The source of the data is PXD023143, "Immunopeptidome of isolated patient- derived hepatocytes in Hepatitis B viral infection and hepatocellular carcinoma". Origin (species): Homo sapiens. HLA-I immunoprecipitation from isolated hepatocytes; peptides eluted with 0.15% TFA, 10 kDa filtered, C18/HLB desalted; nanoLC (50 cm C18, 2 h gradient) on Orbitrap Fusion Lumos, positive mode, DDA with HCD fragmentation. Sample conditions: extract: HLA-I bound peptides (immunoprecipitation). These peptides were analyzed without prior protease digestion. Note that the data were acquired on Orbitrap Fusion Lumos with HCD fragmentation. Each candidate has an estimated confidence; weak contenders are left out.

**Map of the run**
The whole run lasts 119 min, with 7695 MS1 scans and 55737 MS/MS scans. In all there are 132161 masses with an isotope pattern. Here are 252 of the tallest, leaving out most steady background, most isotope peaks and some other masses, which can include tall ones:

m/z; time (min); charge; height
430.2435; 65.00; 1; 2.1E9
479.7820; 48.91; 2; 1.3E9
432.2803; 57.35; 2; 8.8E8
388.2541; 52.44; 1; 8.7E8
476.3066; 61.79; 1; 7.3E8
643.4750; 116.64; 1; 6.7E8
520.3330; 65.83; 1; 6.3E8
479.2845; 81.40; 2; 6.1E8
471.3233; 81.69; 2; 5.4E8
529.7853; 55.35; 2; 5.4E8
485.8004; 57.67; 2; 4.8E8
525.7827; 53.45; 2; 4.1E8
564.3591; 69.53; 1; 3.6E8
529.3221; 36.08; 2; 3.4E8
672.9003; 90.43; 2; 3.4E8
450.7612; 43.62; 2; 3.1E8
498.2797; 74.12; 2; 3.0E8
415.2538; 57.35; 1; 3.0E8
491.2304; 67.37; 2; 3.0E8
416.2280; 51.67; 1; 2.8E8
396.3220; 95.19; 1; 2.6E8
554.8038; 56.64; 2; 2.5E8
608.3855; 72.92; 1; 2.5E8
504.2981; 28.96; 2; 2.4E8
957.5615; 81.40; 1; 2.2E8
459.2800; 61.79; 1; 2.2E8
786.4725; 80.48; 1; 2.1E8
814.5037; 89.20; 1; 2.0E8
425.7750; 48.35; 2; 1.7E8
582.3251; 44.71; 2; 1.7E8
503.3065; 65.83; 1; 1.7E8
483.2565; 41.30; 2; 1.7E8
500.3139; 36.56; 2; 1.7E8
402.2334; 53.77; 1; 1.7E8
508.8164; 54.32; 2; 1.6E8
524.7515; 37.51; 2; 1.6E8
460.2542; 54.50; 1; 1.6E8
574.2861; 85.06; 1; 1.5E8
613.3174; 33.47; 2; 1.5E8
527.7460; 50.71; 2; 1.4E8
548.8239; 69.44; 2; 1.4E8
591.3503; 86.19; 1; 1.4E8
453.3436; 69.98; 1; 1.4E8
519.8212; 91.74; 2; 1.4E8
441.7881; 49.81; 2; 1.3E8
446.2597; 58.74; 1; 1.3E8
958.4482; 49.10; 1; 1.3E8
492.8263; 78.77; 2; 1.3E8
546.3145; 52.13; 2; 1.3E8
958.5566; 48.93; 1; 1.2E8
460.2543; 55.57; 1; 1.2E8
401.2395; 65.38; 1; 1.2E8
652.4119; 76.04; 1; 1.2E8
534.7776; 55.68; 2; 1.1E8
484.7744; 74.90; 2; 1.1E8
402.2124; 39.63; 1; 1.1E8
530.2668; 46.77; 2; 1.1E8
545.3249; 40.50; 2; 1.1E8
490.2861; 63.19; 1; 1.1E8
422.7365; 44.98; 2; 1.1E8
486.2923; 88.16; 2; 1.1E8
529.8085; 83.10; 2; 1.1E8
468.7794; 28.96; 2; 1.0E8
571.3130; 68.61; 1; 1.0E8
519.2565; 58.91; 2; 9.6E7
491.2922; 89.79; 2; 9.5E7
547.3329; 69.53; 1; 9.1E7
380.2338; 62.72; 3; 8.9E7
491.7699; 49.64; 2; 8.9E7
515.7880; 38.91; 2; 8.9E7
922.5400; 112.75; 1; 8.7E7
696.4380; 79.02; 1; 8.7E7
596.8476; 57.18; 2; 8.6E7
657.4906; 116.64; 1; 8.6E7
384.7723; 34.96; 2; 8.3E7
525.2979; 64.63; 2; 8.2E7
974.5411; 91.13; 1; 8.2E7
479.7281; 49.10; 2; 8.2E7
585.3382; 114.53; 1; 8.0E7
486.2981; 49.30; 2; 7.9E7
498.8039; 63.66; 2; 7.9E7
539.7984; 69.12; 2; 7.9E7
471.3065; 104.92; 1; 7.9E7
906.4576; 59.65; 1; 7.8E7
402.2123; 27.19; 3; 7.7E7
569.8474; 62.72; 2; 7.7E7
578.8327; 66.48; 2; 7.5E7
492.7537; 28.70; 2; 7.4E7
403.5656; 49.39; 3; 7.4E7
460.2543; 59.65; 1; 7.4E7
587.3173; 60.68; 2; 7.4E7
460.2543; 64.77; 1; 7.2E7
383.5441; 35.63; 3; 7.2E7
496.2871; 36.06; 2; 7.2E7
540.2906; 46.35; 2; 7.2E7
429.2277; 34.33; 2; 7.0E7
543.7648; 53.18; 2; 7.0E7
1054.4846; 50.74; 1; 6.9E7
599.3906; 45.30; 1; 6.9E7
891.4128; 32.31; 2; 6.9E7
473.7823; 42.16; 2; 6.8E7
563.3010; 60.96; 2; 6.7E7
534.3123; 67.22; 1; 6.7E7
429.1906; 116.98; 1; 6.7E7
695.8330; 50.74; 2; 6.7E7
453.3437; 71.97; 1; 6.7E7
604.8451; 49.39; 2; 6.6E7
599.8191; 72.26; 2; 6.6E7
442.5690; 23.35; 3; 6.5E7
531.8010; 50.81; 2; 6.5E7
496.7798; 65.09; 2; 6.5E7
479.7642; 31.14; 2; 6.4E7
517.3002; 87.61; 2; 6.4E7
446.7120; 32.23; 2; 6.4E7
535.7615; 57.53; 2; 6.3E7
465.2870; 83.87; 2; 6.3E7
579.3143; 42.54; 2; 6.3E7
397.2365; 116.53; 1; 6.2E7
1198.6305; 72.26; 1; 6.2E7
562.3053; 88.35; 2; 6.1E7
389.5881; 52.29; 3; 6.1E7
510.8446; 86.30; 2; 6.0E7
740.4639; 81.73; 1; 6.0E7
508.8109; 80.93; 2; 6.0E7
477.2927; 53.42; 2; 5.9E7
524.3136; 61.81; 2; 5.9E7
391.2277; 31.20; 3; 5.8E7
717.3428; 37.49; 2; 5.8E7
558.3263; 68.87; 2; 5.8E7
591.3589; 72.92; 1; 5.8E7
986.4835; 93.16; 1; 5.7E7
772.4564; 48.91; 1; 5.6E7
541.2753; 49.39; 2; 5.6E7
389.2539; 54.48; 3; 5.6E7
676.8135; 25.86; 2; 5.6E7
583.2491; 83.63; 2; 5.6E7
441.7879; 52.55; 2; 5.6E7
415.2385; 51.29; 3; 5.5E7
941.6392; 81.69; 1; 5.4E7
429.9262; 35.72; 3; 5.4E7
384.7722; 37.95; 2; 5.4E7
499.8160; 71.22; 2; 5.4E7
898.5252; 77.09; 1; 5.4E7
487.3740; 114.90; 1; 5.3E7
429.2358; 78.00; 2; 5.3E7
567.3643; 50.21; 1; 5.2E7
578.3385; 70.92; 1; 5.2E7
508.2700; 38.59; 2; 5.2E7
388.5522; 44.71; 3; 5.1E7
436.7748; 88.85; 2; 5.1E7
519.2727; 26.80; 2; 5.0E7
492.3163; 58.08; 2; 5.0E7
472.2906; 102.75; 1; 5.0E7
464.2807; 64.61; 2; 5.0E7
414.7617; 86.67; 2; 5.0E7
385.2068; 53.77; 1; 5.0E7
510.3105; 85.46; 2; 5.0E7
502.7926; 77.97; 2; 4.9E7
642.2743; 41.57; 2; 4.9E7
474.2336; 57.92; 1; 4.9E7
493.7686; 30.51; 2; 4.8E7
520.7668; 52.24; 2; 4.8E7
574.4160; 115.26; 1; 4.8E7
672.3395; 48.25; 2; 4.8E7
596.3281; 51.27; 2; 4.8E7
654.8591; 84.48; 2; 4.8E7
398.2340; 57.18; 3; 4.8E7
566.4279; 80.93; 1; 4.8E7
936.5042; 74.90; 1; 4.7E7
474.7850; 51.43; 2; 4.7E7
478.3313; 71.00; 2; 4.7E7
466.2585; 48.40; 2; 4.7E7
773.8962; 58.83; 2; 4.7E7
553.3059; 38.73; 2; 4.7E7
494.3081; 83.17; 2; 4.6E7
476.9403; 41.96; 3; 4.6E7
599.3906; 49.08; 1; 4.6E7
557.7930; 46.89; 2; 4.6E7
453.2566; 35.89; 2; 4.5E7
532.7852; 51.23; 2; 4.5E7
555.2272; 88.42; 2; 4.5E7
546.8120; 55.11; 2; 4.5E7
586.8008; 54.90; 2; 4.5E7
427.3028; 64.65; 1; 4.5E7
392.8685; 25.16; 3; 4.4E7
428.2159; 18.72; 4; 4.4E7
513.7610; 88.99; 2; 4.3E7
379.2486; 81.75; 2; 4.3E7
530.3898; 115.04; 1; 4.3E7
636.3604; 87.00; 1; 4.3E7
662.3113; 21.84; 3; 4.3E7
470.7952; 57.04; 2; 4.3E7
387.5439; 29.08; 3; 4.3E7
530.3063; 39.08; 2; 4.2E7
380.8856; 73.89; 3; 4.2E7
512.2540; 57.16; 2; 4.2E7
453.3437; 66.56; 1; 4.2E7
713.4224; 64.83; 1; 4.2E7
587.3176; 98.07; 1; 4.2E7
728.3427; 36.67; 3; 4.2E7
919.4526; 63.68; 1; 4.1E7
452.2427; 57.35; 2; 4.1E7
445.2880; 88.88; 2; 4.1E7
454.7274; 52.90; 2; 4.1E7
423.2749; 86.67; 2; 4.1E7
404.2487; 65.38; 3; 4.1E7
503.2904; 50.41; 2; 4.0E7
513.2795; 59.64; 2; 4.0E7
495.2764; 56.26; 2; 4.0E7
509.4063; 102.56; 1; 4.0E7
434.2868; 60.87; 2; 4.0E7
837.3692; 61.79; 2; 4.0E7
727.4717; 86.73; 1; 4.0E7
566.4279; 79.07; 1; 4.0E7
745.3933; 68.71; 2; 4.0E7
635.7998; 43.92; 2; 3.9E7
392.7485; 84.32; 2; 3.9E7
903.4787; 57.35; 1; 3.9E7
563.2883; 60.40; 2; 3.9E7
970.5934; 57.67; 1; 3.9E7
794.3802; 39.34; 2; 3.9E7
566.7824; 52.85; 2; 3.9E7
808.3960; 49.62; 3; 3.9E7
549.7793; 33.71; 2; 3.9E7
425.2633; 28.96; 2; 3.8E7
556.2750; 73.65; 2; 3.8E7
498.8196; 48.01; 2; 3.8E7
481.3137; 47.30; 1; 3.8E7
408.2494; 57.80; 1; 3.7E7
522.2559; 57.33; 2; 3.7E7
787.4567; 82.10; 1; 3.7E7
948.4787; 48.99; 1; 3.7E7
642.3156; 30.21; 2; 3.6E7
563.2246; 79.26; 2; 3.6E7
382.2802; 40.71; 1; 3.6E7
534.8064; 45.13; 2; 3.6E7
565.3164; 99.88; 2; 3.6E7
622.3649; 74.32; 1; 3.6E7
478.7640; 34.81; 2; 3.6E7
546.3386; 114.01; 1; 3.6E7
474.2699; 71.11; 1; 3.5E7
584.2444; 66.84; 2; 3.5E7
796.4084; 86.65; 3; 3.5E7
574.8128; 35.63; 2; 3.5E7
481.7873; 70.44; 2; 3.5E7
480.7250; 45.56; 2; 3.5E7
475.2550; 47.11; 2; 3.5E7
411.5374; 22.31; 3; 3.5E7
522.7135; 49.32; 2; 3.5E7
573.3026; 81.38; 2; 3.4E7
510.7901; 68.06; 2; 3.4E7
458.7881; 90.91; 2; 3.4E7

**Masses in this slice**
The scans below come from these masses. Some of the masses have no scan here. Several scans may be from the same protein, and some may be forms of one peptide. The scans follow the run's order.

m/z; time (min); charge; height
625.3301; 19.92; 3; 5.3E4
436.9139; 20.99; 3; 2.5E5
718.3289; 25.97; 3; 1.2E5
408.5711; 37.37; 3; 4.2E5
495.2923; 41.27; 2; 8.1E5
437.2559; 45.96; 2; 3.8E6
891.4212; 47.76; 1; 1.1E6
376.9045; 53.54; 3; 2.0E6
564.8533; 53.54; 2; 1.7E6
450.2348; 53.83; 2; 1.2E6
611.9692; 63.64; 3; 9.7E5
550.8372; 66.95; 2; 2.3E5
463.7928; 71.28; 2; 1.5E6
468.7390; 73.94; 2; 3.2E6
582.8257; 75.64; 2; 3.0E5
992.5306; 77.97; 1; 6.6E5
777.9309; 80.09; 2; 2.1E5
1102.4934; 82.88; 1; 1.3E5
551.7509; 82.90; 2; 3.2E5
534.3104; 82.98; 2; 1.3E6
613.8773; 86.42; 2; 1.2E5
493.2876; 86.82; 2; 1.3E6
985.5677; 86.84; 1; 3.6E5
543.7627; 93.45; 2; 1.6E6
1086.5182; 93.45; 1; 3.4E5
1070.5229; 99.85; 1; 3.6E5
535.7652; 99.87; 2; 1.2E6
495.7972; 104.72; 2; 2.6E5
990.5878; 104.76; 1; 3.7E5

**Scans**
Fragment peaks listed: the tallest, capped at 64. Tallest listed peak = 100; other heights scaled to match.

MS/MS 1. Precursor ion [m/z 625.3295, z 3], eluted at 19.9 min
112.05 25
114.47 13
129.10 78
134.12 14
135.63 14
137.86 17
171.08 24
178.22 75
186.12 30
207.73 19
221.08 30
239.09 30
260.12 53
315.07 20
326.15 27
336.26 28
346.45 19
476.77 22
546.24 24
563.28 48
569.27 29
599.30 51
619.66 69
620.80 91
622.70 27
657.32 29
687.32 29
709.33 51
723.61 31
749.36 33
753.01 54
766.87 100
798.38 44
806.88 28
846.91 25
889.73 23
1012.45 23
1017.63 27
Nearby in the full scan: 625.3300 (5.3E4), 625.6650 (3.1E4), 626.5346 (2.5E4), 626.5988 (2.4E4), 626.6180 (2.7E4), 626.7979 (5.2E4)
Sequences that fit: not identified

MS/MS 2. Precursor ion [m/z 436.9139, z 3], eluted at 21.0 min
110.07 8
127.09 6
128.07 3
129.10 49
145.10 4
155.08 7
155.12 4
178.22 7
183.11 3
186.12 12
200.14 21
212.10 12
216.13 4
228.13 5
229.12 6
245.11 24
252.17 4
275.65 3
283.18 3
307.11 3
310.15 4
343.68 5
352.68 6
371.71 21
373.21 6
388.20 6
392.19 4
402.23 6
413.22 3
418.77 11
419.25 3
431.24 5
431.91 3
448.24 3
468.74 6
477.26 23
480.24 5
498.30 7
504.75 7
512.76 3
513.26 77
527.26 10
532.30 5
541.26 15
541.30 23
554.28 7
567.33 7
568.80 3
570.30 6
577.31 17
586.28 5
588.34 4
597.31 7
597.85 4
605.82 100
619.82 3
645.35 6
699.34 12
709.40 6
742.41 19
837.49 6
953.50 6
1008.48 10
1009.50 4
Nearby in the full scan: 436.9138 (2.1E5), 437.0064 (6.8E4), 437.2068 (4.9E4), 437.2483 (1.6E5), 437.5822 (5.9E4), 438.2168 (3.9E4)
Sequences that fit:
#1 NLKPNPGSKKPE - high
Annotated peaks: 245.11: y2; 541.30: y10^2; 477.26: y9^2; 200.14: a2; 371.71: y7^2; 742.41: y7; 567.33: b5; 498.30: internal PGSKK; 468.74: y9-NH3^2; 953.50: y9; 373.21: y3; 645.35: y6; 431.24: precursor-NH3^3; 532.30: y10-H2O^2; 228.13: b2; 588.34: y5; 597.85: y11^2; 275.65: b5-NH3^2

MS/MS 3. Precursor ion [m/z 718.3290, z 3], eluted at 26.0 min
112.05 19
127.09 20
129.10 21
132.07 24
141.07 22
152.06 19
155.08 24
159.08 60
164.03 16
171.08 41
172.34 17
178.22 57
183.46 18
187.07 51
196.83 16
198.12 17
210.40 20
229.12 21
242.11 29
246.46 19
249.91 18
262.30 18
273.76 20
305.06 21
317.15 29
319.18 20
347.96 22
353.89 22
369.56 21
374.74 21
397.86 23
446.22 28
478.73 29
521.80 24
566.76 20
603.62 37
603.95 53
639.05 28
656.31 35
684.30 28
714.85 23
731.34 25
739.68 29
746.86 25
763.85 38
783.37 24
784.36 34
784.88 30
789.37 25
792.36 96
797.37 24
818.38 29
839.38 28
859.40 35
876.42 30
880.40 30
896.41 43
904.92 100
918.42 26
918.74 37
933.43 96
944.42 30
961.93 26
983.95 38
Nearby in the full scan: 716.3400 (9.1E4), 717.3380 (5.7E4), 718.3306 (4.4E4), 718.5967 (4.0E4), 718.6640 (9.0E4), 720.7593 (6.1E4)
Sequences that fit: not identified

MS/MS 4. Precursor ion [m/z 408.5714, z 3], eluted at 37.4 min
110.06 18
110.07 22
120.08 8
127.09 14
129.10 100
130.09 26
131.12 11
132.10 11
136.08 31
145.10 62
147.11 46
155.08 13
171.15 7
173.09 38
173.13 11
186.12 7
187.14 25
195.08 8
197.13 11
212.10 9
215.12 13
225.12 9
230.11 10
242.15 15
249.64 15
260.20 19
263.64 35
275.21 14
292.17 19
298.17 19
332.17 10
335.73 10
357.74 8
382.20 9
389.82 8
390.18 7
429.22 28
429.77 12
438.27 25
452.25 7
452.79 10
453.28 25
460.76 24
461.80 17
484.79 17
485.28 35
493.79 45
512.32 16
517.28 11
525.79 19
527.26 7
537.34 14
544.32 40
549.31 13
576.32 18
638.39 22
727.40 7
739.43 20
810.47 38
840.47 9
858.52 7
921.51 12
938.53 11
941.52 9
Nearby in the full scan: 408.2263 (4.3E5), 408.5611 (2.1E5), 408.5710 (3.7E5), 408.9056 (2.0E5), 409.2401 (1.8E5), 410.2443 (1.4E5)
Sequences that fit: unidentified

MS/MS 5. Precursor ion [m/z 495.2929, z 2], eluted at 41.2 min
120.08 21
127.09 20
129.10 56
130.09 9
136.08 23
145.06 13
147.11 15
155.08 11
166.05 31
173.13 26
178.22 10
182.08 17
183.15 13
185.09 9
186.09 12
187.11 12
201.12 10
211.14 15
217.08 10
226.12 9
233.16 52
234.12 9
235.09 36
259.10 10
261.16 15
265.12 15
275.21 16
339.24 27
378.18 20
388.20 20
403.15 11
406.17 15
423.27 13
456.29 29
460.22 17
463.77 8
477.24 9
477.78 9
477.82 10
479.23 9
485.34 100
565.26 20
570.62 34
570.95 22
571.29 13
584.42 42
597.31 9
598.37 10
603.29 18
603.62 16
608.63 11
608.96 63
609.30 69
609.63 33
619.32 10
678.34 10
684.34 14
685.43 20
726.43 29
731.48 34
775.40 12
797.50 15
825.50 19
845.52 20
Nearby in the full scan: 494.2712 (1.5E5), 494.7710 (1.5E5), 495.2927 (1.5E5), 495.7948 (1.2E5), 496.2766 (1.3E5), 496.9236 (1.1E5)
Sequences that fit:
#1 GSNFVPLKK - high
Annotated peaks: 485.34: y4; 129.10: y1-H2O; 584.42: y5; 731.48: y6; 339.24: internal PLK; 120.08: imm F; 378.18: a4; 845.52: y7; 275.21: y2; 406.17: b4; 147.11: y1; 423.27: y7^2; 145.06: b2; 259.10: b3; 130.09: y1-NH3

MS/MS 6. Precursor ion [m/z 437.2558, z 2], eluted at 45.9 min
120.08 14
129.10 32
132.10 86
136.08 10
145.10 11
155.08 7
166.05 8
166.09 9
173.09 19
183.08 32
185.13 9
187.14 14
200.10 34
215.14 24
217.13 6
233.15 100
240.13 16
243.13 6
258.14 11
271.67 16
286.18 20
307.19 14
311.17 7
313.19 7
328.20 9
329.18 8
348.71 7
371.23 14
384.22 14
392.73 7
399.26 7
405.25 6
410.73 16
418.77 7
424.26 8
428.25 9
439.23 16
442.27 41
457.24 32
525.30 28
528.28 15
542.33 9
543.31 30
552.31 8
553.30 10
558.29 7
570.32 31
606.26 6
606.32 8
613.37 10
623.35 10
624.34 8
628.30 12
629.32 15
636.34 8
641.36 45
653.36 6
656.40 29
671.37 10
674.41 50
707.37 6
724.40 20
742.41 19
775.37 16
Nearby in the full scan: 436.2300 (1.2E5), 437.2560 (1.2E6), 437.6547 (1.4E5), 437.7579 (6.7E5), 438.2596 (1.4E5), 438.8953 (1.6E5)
Sequences that fit:
#1 AQKEIATL - fairly high
Annotated peaks: 233.15: y2; 132.10: y1; 674.41: y6; 641.36: b6; 442.27: internal KEIA; 200.10: b2; 183.08: b2-NH3; 457.24: b4; 570.32: b5; 656.40: y6-H2O; 215.14: y2-H2O; 286.18: y3-H2O; 724.40: b7-H2O; 173.09: internal AT; 742.41: b7; 240.13: internal KE-H2O; 439.23: b4-H2O; 371.23: internal KEI; 145.10: internal AT-CO; 258.14: internal KE; 613.37: a6; 623.35: b6-H2O; 553.30: b5-NH3; 428.25: precursor-H2O^2; 185.13: internal IA; 328.20: b3; 542.33: a5; 552.31: b5-H2O; 624.34: b6-NH3; 392.73: y7-H2O^2; 155.08: internal AT-H2O; 399.26: y4-H2O; 311.17: b3-NH3; 243.13: internal EI

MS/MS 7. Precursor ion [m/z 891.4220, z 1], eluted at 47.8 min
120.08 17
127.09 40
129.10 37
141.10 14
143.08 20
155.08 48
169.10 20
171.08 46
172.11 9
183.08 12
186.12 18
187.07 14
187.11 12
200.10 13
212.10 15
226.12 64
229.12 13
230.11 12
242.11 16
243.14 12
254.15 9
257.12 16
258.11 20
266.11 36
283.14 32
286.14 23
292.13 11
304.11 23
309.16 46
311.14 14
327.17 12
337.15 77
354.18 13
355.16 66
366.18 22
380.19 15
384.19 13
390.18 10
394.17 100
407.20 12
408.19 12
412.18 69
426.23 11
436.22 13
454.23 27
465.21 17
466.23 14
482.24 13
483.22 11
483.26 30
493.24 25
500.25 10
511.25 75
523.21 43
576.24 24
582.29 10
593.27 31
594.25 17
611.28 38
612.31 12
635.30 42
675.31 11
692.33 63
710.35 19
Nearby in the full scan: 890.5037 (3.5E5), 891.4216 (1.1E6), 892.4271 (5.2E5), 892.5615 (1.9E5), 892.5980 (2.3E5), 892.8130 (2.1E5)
Sequences that fit:
#1 AQGPAGEVY - high
Annotated peaks: 337.15: b4-NH3; 355.16: internal PAGE; 226.12: internal GPA; 692.33: y7; 635.30: y6; 611.28: b7; 283.14: internal QGP; 593.27: b7-H2O; 454.23: internal PAGEV; 286.14: internal GEV; 258.11: internal AGE; 710.35: b8; 594.25: b7-NH3; 465.21: b6-NH3; 257.12: b3; 482.24: b6; 200.10: b2; 354.18: b4; 408.19: b5-NH3; 407.20: b5-H2O; 172.11: a2

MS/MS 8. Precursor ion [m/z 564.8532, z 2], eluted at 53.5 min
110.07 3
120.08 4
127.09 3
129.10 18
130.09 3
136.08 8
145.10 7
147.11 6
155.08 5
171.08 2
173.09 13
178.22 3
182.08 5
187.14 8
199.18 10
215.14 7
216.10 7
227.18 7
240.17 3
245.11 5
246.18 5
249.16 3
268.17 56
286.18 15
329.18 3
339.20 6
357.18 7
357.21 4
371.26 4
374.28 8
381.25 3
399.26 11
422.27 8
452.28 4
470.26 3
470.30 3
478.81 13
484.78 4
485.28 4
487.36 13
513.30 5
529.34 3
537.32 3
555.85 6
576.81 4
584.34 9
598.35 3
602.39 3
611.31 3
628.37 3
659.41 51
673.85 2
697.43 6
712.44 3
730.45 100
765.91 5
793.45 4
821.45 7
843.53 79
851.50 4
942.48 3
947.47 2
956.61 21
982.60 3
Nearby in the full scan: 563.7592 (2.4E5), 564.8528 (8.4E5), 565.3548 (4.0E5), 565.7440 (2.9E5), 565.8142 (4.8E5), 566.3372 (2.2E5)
Sequences that fit:
#1 ATILAGDIKVK - high
Annotated peaks: 730.45: y7; 843.53: y8; 268.17: b3-H2O; 659.41: y6; 956.61: y9; 129.10: y1-H2O; 286.18: b3; 487.36: y4; 173.09: b2; 478.81: y9^2; 399.26: b4; 199.18: internal IL-CO; 187.14: internal TI-CO; 422.27: y8^2; 374.28: y3; 227.18: internal IL; 145.10: a2; 357.18: internal LAGD; 215.14: internal TI; 555.85: precursor-H2O^2; 147.11: y1; 246.18: y2; 155.08: b2-H2O; 357.21: y7-NH3^2; 371.26: a4; 452.28: b5-H2O; 529.34: y10^2; 982.60: b10; 381.25: b4-H2O; 602.39: y5; 712.44: y7-H2O; 470.30: b5; 130.09: y1-NH3

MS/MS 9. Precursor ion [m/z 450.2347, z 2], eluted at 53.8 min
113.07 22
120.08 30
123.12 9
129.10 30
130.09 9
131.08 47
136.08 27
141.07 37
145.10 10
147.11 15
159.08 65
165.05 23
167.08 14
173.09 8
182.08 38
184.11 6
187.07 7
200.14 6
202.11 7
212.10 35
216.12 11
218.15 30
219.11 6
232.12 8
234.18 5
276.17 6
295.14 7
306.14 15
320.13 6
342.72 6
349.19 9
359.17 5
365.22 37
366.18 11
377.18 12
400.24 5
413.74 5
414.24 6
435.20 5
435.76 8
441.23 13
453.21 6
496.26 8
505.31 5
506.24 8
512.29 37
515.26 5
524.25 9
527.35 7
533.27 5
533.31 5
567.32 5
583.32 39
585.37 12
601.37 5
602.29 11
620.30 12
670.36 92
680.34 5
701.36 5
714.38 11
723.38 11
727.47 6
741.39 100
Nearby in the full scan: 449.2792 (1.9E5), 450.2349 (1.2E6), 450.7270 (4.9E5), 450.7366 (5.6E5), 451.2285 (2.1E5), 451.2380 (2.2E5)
Sequences that fit:
#1 GTASAFFAK - high
Annotated peaks: 741.39: y7; 670.36: y6; 159.08: b2; 131.08: a2; 583.32: y5; 141.07: b2-H2O; 365.22: y3; 512.29: y4; 212.10: b3-H2O; 120.08: imm F; 129.10: y1-H2O; 218.15: y2; 306.14: internal SAF; 147.11: y1; 441.23: precursor-H2O^2; 377.18: internal ASAF; 366.18: internal AFF; 723.38: y7-H2O; 145.10: internal TA-CO; 130.09: y1-NH3; 173.09: internal TA; 295.14: internal FF; 200.14: y2-H2O; 219.11: internal AF; 453.21: internal SAFF

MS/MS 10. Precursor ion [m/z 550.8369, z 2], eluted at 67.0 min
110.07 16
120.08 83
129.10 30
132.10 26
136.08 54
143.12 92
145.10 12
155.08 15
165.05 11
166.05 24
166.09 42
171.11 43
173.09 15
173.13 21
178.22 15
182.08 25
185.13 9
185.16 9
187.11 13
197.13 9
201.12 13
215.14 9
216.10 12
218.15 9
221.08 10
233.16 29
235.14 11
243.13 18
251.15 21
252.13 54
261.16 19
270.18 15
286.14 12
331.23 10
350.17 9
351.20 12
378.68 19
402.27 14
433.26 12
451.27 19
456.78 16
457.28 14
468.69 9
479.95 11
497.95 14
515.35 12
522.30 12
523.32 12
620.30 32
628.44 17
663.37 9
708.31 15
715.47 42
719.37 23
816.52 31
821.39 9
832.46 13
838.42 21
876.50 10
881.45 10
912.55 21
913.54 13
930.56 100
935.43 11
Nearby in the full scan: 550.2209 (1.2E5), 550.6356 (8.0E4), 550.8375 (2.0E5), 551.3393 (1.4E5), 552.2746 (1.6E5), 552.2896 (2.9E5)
Sequences that fit:
#1 AVNTSLIALAK - high
Annotated peaks: 930.56: y9; 143.12: a2; 171.11: b2; 715.47: y7; 816.52: y8; 129.10: y1-H2O; 912.55: y9-H2O; 628.44: y6; 456.78: y9-H2O^2; 402.27: y4; 457.28: y9-NH3^2; 913.54: y9-NH3; 201.12: y2-NH3; 515.35: y5; 331.23: y3; 218.15: y2

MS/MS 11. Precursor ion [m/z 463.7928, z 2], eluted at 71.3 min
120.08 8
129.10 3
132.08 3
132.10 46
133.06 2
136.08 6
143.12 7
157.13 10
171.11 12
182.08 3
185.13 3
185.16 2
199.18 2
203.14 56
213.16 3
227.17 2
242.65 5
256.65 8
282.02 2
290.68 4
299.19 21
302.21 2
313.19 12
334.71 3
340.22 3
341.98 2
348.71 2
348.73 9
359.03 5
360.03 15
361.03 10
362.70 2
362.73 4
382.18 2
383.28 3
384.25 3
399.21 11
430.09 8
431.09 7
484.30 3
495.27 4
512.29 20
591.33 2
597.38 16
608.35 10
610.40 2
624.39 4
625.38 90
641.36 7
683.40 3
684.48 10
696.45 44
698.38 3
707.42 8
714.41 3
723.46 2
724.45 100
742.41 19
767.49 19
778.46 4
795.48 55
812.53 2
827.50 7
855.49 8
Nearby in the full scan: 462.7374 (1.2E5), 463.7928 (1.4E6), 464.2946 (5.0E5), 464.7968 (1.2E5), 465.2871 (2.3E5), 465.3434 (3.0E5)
Sequences that fit:
#1 NQRLLVAL - high
Annotated peaks: 724.45: b6; 625.38: b5; 203.14: y2; 795.48: b7; 132.10: y1; 696.45: a6; 512.29: b4; 767.49: a7; 597.38: a5; 313.19: b5^2; 171.11: internal VA; 399.21: b3; 608.35: b5-NH3; 684.48: y6; 256.65: b4^2; 707.42: b6-NH3; 143.12: internal VA-CO; 495.27: b4-NH3; 778.46: b7-NH3; 362.73: b6^2; 185.13: y2-H2O; 484.30: a4; 383.28: internal RLL; 213.16: internal LV; 302.21: y3; 185.16: internal LV-CO; 199.18: internal LL-CO; 382.18: b3-NH3; 812.53: y7; 227.17: internal LL

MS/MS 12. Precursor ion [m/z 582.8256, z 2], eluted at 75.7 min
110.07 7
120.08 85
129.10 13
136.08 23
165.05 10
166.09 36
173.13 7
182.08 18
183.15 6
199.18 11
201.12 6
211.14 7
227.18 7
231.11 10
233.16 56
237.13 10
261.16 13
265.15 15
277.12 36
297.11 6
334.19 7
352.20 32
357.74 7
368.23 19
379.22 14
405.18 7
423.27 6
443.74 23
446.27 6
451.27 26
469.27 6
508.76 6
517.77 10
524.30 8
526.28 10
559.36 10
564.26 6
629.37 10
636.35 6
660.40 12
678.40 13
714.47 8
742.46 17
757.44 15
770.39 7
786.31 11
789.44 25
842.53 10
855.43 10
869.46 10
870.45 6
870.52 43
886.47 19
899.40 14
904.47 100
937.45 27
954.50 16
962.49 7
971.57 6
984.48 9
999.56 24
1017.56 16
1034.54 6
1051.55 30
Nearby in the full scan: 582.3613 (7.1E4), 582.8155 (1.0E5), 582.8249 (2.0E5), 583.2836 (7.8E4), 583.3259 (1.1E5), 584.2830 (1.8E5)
Sequences that fit:
#1 LPVRYLQEF - high
Annotated peaks: 120.08: imm F; 870.52: b7; 166.09: y1; 277.12: y2-H2O; 1051.55: y8; 999.56: b8; 136.08: imm Y; 742.46: b6; 954.50: y7; 757.44: internal PVRYLQ; 842.53: a7; 855.43: y6; 517.77: y8-NH3^2; 629.37: b5; 526.28: y8^2; 714.47: a6; 405.18: y3-H2O; 211.14: b2; 183.15: a2; 1034.54: y8-NH3; 971.57: a8

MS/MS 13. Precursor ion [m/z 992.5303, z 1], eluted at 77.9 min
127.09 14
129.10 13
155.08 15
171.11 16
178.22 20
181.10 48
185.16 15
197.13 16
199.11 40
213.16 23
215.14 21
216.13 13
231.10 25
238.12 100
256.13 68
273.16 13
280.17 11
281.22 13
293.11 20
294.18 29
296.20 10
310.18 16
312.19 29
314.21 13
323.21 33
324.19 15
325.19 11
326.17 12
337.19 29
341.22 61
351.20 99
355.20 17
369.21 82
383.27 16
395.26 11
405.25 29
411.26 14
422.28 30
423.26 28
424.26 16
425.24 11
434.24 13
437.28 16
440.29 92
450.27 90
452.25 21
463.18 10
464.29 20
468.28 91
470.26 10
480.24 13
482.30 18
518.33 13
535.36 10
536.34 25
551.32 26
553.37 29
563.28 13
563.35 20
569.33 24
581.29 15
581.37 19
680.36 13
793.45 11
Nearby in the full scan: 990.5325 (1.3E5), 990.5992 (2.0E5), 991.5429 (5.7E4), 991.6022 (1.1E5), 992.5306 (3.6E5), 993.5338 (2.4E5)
Sequences that fit:
#1 GPTLVITEY - high
Annotated peaks: 351.20: b4-H2O; 440.29: a5; 468.28: b5; 450.27: b5-H2O; 369.21: b4; 256.13: b3; 341.22: a4; 294.18: internal PTL-H2O; 312.19: internal PTL; 553.37: a6; 563.35: b6-H2O; 293.11: y2-H2O; 581.37: b6; 155.08: b2; 411.26: internal PTLV; 127.09: a2; 314.21: internal TLV; 793.45: b8-H2O; 296.20: internal TLV-H2O

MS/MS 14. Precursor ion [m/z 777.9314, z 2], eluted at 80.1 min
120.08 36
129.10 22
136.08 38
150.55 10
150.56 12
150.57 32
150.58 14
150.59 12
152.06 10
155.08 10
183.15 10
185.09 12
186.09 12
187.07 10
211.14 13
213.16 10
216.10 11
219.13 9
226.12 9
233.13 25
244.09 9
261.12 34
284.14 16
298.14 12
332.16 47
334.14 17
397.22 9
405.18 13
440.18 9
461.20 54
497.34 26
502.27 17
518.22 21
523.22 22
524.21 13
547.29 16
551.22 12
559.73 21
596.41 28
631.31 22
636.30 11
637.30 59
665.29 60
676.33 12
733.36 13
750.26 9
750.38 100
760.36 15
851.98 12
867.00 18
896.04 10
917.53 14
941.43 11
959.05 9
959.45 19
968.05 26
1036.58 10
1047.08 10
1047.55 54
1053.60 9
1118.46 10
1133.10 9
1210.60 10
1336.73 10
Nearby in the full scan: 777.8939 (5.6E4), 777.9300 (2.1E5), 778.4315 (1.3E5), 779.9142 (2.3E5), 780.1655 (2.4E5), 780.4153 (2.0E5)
Sequences that fit:
#1 GKVLVVPTDGSPWLS - fairly high
Annotated peaks: 596.41: b6; 497.34: b5; 959.45: y9; 502.27: y4; 941.43: y9-H2O; 1336.73: b13; 1053.60: b11; 219.13: y2

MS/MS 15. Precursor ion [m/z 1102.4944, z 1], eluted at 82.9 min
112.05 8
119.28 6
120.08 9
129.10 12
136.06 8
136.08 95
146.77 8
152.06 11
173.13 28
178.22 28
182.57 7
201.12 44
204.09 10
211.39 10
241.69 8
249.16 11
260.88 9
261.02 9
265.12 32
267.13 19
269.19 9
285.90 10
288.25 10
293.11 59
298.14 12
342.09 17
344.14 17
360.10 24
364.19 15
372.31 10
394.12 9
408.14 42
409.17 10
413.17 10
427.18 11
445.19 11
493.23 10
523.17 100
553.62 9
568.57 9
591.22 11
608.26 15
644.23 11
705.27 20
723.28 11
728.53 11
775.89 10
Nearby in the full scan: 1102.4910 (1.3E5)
Sequences that fit:
#1 SLYEDDITF - high
Annotated peaks: 523.17: internal YEDD; 136.08: imm Y; 201.12: b2; 408.14: internal YED; 173.13: a2; 360.10: internal EDD; 705.27: b6-H2O; 267.13: y2; 344.14: internal DDI; 342.09: internal EDD-H2O; 608.26: b5; 364.19: b3; 723.28: b6; 445.19: internal DDIT; 493.23: b4; 120.08: imm F

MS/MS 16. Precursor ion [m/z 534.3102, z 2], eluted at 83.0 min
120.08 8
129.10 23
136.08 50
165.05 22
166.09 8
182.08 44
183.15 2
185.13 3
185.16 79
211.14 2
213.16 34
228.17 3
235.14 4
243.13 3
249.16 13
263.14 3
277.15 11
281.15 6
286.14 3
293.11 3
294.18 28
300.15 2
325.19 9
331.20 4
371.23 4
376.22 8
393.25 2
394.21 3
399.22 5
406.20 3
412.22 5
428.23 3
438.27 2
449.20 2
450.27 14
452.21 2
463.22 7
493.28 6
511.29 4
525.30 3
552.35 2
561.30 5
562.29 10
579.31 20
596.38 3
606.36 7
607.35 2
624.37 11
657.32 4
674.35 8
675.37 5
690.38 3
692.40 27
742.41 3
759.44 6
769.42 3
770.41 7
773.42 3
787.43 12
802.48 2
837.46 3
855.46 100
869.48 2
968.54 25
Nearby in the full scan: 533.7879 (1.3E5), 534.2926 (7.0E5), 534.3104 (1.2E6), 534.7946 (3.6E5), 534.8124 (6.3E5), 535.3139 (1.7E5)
Sequences that fit:
#1 VLYLEGVKF - high
Annotated peaks: 855.46: y7; 185.16: a2; 136.08: imm Y; 213.16: b2; 294.18: y2; 692.40: y6; 968.54: y8; 579.31: y5; 450.27: y4; 277.15: y2-NH3; 562.29: y5-NH3; 376.22: b3; 120.08: imm F; 166.09: y1; 463.22: internal YLEG; 561.30: y5-H2O; 399.22: internal LEGV; 675.37: b6; 406.20: internal YLE; 525.30: precursor-H2O^2; 228.17: internal VK; 243.13: internal LE; 837.46: y7-H2O; 286.14: internal EGV; 428.23: y7^2; 300.15: internal LEG; 393.25: y3

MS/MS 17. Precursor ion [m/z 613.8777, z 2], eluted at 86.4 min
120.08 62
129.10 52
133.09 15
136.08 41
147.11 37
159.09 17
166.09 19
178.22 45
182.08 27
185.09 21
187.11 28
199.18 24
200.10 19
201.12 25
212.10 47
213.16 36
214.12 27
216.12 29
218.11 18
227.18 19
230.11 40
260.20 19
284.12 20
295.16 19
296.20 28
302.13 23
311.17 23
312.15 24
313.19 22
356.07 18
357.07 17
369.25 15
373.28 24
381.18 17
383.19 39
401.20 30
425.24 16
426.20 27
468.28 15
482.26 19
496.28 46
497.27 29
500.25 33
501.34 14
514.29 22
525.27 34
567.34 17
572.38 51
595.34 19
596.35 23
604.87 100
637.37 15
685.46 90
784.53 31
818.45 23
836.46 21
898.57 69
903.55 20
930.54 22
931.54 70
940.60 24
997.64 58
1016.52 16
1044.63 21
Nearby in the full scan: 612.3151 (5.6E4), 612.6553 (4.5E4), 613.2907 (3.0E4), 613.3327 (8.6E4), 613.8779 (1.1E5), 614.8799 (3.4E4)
Sequences that fit:
#1 QTVNVLAQILK - high
Annotated peaks: 604.87: precursor-H2O^2; 685.46: y6; 898.57: y8; 997.64: y9; 129.10: y1-H2O; 572.38: y5; 212.10: b2-H2O; 230.11: b2; 147.11: y1; 525.27: b5-NH3; 784.53: y7; 426.20: b4-NH3; 312.15: b3-NH3; 373.28: y3; 311.17: b3-H2O; 313.19: internal VNV; 836.46: b8-H2O; 260.20: y2; 637.37: b6-H2O; 501.34: y4

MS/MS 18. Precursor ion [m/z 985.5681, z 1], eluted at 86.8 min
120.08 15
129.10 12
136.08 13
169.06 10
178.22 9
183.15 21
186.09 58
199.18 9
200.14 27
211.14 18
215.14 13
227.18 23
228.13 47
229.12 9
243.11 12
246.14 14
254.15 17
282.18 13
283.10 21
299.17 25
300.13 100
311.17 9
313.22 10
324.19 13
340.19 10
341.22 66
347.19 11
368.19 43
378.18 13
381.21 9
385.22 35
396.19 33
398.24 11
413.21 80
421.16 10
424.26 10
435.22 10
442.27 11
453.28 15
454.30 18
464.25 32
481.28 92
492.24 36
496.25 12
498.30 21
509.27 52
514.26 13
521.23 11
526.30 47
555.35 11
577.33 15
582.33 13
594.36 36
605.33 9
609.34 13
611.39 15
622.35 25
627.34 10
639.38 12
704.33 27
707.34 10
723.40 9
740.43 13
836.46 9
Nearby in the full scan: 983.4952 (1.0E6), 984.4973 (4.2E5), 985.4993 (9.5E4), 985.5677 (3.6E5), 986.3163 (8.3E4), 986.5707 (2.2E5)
Sequences that fit:
#1 GQNLLLTNL - high
Annotated peaks: 300.13: b3; 413.21: b4; 341.22: internal NLL; 186.09: b2; 509.27: b5-NH3; 526.30: b5; 228.13: y2-H2O; 385.22: a4; 396.19: b4-NH3; 622.35: b6-NH3; 498.30: a5; 454.30: internal NLLL; 611.39: a6; 246.14: y2; 740.43: b7; 639.38: b6; 442.27: y4-H2O; 555.35: y5-H2O; 347.19: y3; 723.40: b7-NH3; 836.46: b8-H2O

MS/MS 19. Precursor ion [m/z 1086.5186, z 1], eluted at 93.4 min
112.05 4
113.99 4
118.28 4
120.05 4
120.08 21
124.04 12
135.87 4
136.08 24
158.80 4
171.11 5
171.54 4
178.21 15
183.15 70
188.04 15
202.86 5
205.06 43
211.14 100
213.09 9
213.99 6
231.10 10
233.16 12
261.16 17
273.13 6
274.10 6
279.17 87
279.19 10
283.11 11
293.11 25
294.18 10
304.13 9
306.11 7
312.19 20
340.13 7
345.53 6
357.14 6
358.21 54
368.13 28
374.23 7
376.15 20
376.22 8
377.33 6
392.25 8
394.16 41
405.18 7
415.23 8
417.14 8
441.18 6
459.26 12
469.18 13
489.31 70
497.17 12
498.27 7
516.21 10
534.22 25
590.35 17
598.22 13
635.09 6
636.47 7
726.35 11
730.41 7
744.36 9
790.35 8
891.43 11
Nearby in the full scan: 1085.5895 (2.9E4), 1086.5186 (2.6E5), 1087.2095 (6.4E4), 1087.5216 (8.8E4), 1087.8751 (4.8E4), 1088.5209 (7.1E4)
Sequences that fit:
#1 GM[Oxidation]YETPLFL - high
Annotated peaks: 279.17: y2; 489.31: y4; 358.21: internal PLF; 205.06: b2; 394.16: internal YET; 368.13: b3; 534.22: b5-CH4SO; 136.08: imm Y; 120.08: imm F; 376.15: internal YET-H2O; 312.19: internal TPL; 590.35: y5; 261.16: y2-H2O; 598.22: b5; 469.18: a4; 459.26: internal TPLF; 497.17: b4; 891.43: b8-CH4SO; 294.18: internal TPL-H2O; 304.13: b3-CH4SO; 744.36: b7-CH4SO; 790.35: b7-H2O; 392.25: y3; 340.13: a3

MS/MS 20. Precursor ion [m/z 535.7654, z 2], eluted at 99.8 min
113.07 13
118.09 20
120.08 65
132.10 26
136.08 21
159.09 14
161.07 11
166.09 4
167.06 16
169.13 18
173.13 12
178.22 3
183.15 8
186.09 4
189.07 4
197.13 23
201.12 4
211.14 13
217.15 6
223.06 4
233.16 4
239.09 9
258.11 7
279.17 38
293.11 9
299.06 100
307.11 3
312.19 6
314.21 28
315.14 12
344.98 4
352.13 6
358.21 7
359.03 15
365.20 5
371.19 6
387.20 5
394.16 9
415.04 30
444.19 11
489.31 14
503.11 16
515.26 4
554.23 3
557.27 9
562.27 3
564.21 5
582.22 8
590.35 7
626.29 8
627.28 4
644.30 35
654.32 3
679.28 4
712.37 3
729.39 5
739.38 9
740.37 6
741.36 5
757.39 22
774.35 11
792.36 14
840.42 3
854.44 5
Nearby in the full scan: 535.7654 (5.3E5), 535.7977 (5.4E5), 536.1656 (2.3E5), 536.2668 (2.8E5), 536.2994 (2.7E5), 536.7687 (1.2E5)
Relative to scan 19, the neutral mass is about 16.00 Da lighter. The peaks in common include scan 19's y2, y4 and y5. Moved by the same mass: that scan's b2 to 189.07, b3 to 352.13, b5 to 582.22.
Sequences that fit:
#1 GMYETPLFL - high
Annotated peaks: 120.08: imm F; 279.17: y2; 132.10: y1; 136.08: imm Y; 792.36: b7; 489.31: y4; 774.35: b7-H2O; 161.07: a2; 394.16: internal YET; 582.22: b5; 358.21: internal PLF; 590.35: y5; 312.19: internal TPL; 352.13: b3; 564.21: b5-H2O; 679.28: b6; 189.07: b2; 554.23: a5
Looks chimeric with: SLWQEIPVV/2 at m/z 535.80, with 118.09: y1; 201.12: b2; 217.15: y2; 314.21: y3; 387.20: b3; 515.26: b4; 644.30: b5; 757.39: b6; 854.44: b7

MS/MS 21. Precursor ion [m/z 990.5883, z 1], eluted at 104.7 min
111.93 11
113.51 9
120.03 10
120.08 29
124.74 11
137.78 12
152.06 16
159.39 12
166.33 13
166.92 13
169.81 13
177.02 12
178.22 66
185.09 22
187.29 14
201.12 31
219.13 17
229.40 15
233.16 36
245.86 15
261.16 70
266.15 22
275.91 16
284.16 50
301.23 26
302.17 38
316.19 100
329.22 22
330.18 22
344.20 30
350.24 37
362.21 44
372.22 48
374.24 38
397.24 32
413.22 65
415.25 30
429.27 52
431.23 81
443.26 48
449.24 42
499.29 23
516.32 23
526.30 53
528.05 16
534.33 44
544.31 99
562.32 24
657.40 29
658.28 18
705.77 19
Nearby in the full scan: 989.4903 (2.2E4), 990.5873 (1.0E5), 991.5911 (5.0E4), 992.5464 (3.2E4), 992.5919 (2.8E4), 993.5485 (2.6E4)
Sequences that fit:
#1 FLTSILPSL - fairly high
Annotated peaks: 316.19: y3; 544.31: b5-H2O; 431.23: b4-H2O; 261.16: b2; 429.27: y4; 284.16: internal LTS-H2O; 534.33: a5; 362.21: b3; 449.24: b4; 302.17: internal LTS; 233.16: a2; 201.12: y2-H2O; 415.25: internal LTSI; 120.08: imm F; 657.40: b6-H2O; 562.32: b5; 219.13: y2

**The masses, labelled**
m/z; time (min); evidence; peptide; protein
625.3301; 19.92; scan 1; unknown; -
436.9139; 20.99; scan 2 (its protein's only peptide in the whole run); NLKPNPGSKKPE; MRPL15 (rests on one peptide)
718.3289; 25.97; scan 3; unknown; -
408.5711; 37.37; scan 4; unknown; -
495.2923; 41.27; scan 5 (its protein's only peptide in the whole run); GSNFVPLKK; TMEM144 (rests on one peptide)
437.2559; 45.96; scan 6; AQKEIATL; TPR
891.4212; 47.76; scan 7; AQGPAGEVY; IRF2BP1
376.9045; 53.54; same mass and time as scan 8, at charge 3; ATILAGDIKVK; IRF2BP1
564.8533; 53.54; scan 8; ATILAGDIKVK; IRF2BP1
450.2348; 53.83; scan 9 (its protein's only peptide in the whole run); GTASAFFAK; PROX1 (rests on one peptide)
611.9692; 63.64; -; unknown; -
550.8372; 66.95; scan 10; AVNTSLIALAK; ATP13A1
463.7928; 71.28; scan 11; NQRLLVAL; TPR
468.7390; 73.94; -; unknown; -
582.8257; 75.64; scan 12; LPVRYLQEF; GMPPA
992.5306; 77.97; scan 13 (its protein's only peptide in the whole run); GPTLVITEY; KIT (rests on one peptide)
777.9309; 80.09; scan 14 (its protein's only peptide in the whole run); GKVLVVPTDGSPWLS; UGT1A4 (rests on one peptide)
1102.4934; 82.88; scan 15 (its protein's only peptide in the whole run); SLYEDDITF; SLC39A4 (rests on one peptide)
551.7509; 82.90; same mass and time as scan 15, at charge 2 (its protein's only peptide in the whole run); SLYEDDITF; SLC39A4 (rests on one peptide)
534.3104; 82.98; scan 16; VLYLEGVKF; ATP13A1
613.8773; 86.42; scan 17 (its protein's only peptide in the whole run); QTVNVLAQILK; GTF2F1 (rests on one peptide)
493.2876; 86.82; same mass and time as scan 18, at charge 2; GQNLLLTNL; TPR
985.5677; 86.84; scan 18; GQNLLLTNL; TPR
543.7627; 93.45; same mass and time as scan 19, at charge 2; GM[Oxidation]YETPLFL; TPR
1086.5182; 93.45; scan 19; GM[Oxidation]YETPLFL; TPR
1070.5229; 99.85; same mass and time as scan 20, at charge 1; GMYETPLFL; TPR
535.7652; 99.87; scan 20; GMYETPLFL; TPR
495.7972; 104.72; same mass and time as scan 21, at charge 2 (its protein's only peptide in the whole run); FLTSILPSL; GCKR (rests on one peptide)
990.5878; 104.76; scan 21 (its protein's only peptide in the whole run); FLTSILPSL; GCKR (rests on one peptide)

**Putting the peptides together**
- Scans 6, 11, 18, 19 and 20: 4 peptides of Nucleoprotein TPR (TPR, P12270). These scans cover residues 550-557, 811-819, 897-904 and 2192-2200 of its 2363 residues.
- Scans 7 and 8: 2 peptides of Interferon regulatory factor 2-binding protein 1 (IRF2BP1, Q8IU81). These scans cover residues 537-545 and 569-579 of its 584 residues.
- Scans 10 and 16: 2 peptides of Endoplasmic reticulum transmembrane helix translocase (ATP13A1, Q9HD20). These scans cover residues 500-510 and 1004-1012 of its 1204 residues.